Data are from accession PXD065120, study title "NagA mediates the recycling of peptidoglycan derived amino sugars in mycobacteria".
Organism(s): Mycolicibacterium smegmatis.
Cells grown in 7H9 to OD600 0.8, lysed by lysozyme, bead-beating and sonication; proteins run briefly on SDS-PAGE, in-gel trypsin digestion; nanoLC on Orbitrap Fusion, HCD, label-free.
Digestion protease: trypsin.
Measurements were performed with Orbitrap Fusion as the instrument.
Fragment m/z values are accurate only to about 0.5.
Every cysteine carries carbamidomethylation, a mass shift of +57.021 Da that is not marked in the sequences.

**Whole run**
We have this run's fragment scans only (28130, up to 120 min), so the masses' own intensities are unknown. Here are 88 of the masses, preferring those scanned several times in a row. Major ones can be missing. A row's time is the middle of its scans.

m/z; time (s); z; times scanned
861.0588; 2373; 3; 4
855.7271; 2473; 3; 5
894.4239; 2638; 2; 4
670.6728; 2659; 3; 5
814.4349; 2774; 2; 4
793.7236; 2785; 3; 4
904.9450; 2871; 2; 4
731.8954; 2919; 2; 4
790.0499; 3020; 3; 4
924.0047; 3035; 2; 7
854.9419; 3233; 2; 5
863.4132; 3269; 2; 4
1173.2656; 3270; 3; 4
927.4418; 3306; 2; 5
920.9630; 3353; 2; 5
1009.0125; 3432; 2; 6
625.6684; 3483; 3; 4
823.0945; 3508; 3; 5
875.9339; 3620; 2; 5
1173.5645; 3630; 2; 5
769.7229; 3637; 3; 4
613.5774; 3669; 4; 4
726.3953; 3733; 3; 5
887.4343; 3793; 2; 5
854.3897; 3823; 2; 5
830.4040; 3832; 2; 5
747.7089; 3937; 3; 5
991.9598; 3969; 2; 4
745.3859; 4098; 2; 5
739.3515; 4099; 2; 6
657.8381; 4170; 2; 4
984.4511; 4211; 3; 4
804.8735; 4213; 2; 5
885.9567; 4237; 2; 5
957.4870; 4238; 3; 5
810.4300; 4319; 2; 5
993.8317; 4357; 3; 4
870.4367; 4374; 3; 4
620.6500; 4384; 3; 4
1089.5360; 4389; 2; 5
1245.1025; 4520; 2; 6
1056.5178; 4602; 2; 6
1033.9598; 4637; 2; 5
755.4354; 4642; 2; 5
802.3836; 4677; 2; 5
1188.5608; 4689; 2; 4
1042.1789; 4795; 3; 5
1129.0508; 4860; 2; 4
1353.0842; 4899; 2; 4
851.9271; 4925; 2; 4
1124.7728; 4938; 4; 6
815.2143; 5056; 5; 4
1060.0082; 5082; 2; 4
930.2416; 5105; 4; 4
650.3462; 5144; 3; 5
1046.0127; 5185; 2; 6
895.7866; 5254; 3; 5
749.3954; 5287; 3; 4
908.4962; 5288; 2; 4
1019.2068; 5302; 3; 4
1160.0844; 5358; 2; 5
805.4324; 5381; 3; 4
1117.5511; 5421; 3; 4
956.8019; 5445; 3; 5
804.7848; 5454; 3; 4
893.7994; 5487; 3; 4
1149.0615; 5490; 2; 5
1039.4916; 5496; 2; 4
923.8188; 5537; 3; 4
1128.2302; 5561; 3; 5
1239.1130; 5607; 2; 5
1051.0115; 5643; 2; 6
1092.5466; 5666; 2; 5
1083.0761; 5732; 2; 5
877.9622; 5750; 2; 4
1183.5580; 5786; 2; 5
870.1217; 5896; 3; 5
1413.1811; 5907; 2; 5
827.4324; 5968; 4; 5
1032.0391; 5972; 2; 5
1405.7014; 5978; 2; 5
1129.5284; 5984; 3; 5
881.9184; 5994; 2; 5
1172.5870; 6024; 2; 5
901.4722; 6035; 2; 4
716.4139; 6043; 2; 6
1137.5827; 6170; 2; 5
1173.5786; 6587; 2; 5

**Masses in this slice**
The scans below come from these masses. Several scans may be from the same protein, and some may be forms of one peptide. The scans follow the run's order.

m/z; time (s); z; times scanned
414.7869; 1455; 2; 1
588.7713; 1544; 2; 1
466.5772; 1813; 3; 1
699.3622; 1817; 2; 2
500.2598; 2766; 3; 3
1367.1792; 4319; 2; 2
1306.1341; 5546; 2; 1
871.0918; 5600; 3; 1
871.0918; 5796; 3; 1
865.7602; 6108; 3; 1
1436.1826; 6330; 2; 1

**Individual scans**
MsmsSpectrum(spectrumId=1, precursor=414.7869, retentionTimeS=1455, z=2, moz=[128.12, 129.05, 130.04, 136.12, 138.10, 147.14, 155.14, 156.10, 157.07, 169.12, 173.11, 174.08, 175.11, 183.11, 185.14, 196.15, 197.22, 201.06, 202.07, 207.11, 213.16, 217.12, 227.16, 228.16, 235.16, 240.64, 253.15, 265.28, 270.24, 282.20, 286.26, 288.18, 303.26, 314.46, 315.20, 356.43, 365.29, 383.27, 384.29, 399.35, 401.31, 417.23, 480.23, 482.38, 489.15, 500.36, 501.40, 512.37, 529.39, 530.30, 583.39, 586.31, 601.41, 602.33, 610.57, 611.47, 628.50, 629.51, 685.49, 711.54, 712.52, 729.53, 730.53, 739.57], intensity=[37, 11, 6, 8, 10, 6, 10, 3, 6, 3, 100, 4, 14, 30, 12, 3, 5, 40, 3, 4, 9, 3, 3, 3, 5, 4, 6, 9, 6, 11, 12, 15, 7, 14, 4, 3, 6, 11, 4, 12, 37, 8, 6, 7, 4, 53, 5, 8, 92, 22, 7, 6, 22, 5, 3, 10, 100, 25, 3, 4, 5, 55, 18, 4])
Identified fragments:
147.14,y1
173.11,a2
183.11,b2-H2O
201.06,b2
265.28,y4(2+)
282.20,b3-H2O
286.26,y2-NH3
303.26,y2
399.35,y3-NH3
512.37,y4-NH3
529.39,y4
530.30,y4 M+1
611.47,y5-NH3
628.50,y5
629.51,y5 M+1
711.54,y6-H2O
712.52,y6-NH3
729.53,y6
730.53,y6 M+1
Call: VTVIIRK (prob. 99%)
From: Propionyl-CoA carboxylase beta chain (MSMEG_6391, A0R616)

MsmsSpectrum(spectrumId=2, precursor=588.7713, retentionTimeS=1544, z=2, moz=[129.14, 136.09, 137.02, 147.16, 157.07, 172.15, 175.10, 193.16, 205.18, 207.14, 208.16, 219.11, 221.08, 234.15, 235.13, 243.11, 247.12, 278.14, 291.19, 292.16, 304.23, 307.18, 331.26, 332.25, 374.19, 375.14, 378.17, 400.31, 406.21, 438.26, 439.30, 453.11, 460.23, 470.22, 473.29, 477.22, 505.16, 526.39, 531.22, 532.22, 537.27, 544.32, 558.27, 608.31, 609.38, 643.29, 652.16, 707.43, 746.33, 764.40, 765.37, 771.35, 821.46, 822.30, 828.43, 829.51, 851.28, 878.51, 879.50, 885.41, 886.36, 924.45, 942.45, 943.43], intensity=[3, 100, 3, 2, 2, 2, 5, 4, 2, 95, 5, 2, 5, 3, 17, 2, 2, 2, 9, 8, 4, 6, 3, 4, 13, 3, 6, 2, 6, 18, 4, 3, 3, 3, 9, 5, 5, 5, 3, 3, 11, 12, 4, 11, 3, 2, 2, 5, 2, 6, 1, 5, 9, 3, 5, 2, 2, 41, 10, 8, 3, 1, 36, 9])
Identified fragments:
129.14,y1-H2O
136.09,imm Y
147.16,y1
207.14,a2
234.15,y2
235.13,b2
291.19,y3
292.16,b3
331.26,b4-H2O
378.17,a5
406.21,b5
438.26,y4
439.30,y4 M+1
537.27,y5
544.32,y11-H2O(2+)
608.31,y6
609.38,y6 M+1
771.35,y7
828.43,y8
829.51,y8 M+1
885.41,y9
886.36,b9
924.45,y10-H2O
942.45,y10
943.43,b10
Call: AYGGGYAVM(ox)GSK (prob. 99%)
From: Propionyl-CoA carboxylase beta chain (MSMEG_6391, A0R616)

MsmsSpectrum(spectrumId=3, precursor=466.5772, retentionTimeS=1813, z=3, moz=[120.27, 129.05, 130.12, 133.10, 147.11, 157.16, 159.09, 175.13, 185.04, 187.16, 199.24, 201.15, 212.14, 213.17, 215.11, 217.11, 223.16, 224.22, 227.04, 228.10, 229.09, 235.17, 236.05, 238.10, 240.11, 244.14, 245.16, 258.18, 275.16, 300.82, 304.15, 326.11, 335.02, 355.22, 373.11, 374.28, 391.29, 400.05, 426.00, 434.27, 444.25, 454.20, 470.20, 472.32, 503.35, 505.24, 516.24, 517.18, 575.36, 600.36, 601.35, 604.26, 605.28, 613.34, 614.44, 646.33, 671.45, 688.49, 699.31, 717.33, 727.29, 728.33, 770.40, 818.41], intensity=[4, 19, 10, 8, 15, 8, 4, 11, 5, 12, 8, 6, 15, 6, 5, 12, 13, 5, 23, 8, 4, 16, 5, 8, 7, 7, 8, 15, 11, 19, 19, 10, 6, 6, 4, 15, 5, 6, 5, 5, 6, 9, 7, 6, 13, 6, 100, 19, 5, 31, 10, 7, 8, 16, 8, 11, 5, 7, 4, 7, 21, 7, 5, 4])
Identified fragments:
147.11,y1
201.15,b3(2+)
258.18,y2-NH3
275.16,y2
300.82,y5(2+)
304.15,b2
374.28,y3
503.35,y4
516.24,b4
517.18,b4 M+1
600.36,y5
601.35,y5 M+1
613.34,b5
614.44,b5 M+1
671.45,y6
727.29,b6
728.33,b6 M+1
Call: RFPDPNAPEVQK (prob. 99%)
From: Propionyl-CoA carboxylase beta chain (MSMEG_6391, A0R616)

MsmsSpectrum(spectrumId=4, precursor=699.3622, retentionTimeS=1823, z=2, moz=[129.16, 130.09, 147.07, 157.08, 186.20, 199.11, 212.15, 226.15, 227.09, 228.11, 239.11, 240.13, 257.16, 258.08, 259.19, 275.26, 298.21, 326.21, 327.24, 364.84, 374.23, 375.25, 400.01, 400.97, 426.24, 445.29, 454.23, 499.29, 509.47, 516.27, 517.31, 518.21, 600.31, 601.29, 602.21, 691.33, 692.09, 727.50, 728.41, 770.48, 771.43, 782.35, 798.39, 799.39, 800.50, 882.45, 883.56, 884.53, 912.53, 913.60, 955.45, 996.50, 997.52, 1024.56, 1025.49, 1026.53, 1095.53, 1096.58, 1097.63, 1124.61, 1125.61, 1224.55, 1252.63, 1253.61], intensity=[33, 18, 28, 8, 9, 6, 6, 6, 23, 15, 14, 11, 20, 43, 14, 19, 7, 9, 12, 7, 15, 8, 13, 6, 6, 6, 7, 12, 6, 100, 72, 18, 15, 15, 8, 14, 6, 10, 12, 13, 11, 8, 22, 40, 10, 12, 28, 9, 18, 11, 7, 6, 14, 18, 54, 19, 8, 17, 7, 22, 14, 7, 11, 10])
Same neutral mass as scan 3, in a different charge state and at about the same time. The peaks in common include that scan's b4, b6, y1, y2, y3 and y5.
Identified fragments:
129.16,a1
147.07,y1
257.16,y2-H2O
258.08,y2-NH3
275.26,y2
374.23,y3
499.29,b4-NH3 or y9(2+)
516.27,b4
600.31,y5
727.50,b6
798.39,b7
882.45,y8
996.50,a9
997.52,y9
1024.56,b9
1095.53,a10
1224.55,y11-NH3
Call: RFPDPNAPEVQK (prob. 99%)
From: Propionyl-CoA carboxylase beta chain (MSMEG_6391, A0R616)

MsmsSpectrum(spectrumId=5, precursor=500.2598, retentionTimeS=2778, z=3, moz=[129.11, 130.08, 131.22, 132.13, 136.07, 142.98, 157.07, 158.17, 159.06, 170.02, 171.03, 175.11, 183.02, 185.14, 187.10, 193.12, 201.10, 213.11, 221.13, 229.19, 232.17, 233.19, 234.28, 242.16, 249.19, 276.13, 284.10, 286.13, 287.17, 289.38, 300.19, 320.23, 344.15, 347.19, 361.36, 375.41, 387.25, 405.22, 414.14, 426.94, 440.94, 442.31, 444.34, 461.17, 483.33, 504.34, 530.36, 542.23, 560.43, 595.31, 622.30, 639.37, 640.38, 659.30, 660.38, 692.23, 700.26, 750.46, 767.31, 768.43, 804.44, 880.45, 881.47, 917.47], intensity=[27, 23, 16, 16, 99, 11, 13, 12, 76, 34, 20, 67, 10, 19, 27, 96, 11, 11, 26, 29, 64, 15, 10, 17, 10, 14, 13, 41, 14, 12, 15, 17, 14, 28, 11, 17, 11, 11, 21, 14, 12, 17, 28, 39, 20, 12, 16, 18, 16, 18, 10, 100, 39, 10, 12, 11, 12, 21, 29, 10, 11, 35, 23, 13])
Identified fragments:
136.07,imm Y
157.07,y1-H2O
175.11,y1
193.12,a2
221.13,b2
276.13,y2
405.22,y3
440.94,y7(2+)
542.23,y4
622.30,y5-NH3
639.37,y5
640.38,y5 M+1
767.31,y6
768.43,y6 M+1
880.45,y7
881.47,y7 M+1
Call: GYIDAVIQPHETR (prob. 99%)
From: Propionyl-CoA carboxylase beta chain (MSMEG_6391, A0R616)

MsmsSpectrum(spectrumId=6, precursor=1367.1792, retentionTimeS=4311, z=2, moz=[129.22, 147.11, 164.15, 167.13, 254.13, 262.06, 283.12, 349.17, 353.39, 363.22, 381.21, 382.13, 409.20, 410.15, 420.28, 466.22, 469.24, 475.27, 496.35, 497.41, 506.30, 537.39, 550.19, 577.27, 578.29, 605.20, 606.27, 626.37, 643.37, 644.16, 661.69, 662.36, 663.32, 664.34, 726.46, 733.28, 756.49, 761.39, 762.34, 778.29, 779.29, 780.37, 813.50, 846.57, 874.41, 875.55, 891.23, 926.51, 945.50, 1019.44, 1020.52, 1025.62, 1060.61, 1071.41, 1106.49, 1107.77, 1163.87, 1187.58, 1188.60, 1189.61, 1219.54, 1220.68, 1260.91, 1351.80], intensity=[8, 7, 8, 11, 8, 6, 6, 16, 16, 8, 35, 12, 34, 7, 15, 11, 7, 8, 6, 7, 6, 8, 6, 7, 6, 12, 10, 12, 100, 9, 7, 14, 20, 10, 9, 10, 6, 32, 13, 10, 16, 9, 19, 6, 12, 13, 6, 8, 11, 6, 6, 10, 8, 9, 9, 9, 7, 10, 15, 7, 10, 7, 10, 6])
Identified fragments:
129.22,y1-H2O
147.11,y1
254.13,b3-H2O
262.06,y2
349.17,y3
381.21,a4
409.20,b4
410.15,b4 M+1
420.28,y4
506.30,b5
577.27,a6
605.20,b6
662.36,b7
663.32,y6
664.34,y6 M+1
761.39,b8
762.34,b8 M+1
778.29,y7
846.57,a9
874.41,b9 or y8-NH3
945.50,b10
1019.44,y10
1106.49,y11
1187.58,b12
1219.54,y12
1220.68,y12 M+1
Call: VDGHPVGVIANQPMVLSGAIDNEASDK (prob. 99%)
From: Propionyl-CoA carboxylase beta chain (MSMEG_6391, A0R616)

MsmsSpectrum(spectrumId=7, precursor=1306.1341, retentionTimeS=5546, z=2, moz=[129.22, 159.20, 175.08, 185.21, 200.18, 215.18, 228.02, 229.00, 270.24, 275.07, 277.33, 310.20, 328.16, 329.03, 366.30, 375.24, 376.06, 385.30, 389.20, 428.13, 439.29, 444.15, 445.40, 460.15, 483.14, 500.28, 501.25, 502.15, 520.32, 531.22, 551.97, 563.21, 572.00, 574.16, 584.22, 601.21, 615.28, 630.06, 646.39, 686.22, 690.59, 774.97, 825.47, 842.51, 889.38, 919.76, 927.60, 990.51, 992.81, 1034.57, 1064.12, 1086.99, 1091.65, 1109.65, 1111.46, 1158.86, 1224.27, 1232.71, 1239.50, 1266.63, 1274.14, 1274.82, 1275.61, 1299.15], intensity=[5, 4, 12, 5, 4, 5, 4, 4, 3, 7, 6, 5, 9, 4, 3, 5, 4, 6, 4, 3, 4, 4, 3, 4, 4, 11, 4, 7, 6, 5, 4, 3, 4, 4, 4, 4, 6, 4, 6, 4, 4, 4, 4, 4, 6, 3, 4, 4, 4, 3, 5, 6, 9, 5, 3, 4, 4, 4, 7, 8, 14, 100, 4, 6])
Identified fragments:
159.20,imm W
175.08,y1
270.24,b2
375.24,y3
385.30,b3
483.14,b4-NH3
500.28,b4
501.25,b4 M+1
825.47,y7-NH3
842.51,y7
889.38,b7
1091.65,b9-H2O
1109.65,b9
Call: IRDDFIEGYNLNM(ox)ATPWIAAER (prob. 90%)
From: Propionyl-CoA carboxylase beta chain (MSMEG_6391, A0R616)

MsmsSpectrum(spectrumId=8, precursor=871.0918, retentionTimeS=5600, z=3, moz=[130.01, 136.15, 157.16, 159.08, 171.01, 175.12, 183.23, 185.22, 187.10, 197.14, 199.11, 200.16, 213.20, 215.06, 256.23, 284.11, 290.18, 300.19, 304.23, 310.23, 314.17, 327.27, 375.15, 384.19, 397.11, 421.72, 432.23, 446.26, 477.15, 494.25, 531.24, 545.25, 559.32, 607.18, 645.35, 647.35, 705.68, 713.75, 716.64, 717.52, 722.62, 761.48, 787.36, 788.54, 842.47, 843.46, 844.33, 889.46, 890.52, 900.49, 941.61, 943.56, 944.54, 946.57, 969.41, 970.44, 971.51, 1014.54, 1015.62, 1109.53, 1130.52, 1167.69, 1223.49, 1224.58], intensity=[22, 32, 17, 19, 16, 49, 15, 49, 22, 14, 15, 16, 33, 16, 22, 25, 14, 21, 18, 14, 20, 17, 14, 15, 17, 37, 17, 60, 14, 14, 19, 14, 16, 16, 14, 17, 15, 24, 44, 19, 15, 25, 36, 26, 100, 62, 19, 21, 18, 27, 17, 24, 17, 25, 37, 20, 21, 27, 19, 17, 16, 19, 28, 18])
Same neutral mass as scan 7, in a different charge state. Recurring here: scan 7's b7, b9, y1, y3 and y7.
Identified fragments:
136.15,imm Y
157.16,y1-H2O
159.08,imm W
175.12,y1
304.23,y2
375.15,y3
421.72,y7(2+)
446.26,y4
559.32,y5
647.35,b5
842.47,y7
843.46,y7 M+1
889.46,b7
943.56,y8
944.54,y8 M+1
946.57,b8
1014.54,y9
1015.62,y9 M+1
1109.53,b9
1223.49,b10
1224.58,b10 M+1
Call: IRDDFIEGYNLNM(ox)ATPWIAAER (prob. 99%)
From: Propionyl-CoA carboxylase beta chain (MSMEG_6391, A0R616)

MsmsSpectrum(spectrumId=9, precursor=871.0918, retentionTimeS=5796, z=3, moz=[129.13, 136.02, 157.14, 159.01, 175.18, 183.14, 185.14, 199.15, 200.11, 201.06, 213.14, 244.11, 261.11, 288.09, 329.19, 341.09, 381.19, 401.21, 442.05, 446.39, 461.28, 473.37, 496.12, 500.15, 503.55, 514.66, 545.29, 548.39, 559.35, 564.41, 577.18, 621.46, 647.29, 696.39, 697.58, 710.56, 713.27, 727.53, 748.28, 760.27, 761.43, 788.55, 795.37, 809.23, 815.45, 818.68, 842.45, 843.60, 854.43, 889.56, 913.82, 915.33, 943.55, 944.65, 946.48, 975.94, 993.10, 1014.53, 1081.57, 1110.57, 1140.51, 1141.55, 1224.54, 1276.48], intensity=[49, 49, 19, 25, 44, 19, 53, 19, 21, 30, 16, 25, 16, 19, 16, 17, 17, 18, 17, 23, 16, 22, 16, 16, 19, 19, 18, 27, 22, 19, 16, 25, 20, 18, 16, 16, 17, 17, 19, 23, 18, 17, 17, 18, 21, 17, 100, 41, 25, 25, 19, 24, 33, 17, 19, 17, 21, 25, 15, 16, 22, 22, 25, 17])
The same precursor as scan 8, but 3 min later. Recurring here: scan 8's b7, b8, y1, y4, y5, y7, y8 and y9.
Identified fragments:
136.02,imm Y
157.14,y1-H2O
159.01,imm W
175.18,y1
446.39,y4
500.15,b4
559.35,y5
647.29,b5
842.45,y7
843.60,y7 M+1
889.56,b7
943.55,y8
944.65,y8 M+1
946.48,b8
1014.53,y9
1081.57,a9
Call: IRDDFIEGYNLNM(ox)ATPWIAAER (prob. 99%)
From: Propionyl-CoA carboxylase beta chain (MSMEG_6391, A0R616)

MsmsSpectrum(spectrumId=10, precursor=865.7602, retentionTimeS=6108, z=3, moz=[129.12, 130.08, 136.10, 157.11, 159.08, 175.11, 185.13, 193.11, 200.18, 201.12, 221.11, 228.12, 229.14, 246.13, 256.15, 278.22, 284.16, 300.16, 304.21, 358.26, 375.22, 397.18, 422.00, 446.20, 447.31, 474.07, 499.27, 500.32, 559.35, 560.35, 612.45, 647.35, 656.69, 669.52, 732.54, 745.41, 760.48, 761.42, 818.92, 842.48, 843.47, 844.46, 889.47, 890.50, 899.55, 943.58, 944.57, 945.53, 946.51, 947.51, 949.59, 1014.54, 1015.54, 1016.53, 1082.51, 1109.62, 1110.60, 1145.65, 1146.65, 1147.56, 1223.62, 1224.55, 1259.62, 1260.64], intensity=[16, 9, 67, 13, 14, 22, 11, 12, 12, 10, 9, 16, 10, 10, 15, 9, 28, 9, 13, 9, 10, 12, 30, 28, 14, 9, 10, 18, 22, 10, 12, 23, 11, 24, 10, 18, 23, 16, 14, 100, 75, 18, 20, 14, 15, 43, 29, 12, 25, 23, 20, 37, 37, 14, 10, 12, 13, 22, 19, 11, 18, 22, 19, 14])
Relative to scan 8, the neutral mass is about 15.99 Da lighter. The peaks in common include that scan's y2, y3, y4, y5, y7, y7(2+), y8 and y9.
Identified fragments:
136.10,imm Y
157.11,y1-H2O
159.08,imm W
175.11,y1
193.11,b3(2+)
304.21,y2
375.22,y3
422.00,y7(2+)
446.20,y4
500.32,b4
559.35,y5
560.35,y5 M+1
612.45,b10(2+)
647.35,b5
745.41,y6
760.48,b6
842.48,y7
889.47,b7
890.50,b7 M+1
943.58,y8
944.57,y8 M+1
946.51,b8
1014.54,y9
1109.62,b9
1145.65,y10
1223.62,b10
1259.62,y11
1260.64,y11 M+1
Call: IRDDFIEGYNLNMATPWIAAER (prob. 99%)
From: Propionyl-CoA carboxylase beta chain (MSMEG_6391, A0R616)

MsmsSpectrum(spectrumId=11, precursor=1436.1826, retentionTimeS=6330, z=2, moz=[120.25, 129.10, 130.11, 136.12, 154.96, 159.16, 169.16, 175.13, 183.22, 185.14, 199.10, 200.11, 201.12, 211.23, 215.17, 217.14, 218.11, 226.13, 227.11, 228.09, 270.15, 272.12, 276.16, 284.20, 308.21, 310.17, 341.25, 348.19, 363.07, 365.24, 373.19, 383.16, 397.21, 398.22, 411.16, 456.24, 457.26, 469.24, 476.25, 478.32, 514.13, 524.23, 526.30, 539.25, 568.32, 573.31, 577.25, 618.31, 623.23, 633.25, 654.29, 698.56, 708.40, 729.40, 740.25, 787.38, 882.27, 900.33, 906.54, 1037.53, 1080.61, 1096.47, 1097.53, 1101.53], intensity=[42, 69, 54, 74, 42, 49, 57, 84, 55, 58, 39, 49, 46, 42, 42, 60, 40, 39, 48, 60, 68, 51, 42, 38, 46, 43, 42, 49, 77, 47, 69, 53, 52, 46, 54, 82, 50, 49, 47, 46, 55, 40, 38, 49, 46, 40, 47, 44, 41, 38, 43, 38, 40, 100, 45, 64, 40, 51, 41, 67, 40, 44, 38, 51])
Identified fragments:
129.10,y1-H2O
136.12,imm Y
276.16,y2
308.21,b2
476.25,y4
729.40,y7
787.38,b6
900.33,b7
1101.53,y11
Call: FCDSYNLPLVFVVDTPGAM(ox)PGVAEEK (prob. 90%)
From: Propionyl-CoA carboxylase beta chain (MSMEG_6391, A0R616)

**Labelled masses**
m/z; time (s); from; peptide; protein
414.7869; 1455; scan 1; VTVIIRK; Propionyl-CoA carboxylase beta chain (A0R616)
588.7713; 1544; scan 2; AYGGGYAVM(ox)GSK; Propionyl-CoA carboxylase beta chain (A0R616)
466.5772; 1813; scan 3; RFPDPNAPEVQK; Propionyl-CoA carboxylase beta chain (A0R616)
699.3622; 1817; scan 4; RFPDPNAPEVQK; Propionyl-CoA carboxylase beta chain (A0R616)
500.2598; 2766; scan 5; GYIDAVIQPHETR; Propionyl-CoA carboxylase beta chain (A0R616)
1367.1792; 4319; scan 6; VDGHPVGVIANQPMVLSGAIDNEASDK; Propionyl-CoA carboxylase beta chain (A0R616)
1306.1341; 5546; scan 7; IRDDFIEGYNLNM(ox)ATPWIAAER; Propionyl-CoA carboxylase beta chain (A0R616)
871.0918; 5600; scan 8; IRDDFIEGYNLNM(ox)ATPWIAAER; Propionyl-CoA carboxylase beta chain (A0R616)
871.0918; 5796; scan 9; IRDDFIEGYNLNM(ox)ATPWIAAER; Propionyl-CoA carboxylase beta chain (A0R616)
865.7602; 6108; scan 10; IRDDFIEGYNLNMATPWIAAER; Propionyl-CoA carboxylase beta chain (A0R616)
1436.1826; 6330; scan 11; FCDSYNLPLVFVVDTPGAM(ox)PGVAEEK; Propionyl-CoA carboxylase beta chain (A0R616)

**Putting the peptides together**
- Scans 1, 2, 3, 4, 5, 6, 7, 8, 9, 10 and 11: 7 peptides of Propionyl-CoA carboxylase beta chain (MSMEG_6391, A0R616). These scans cover residues 315-341, 348-373, 395-413 and 443-489 of its 517 residues.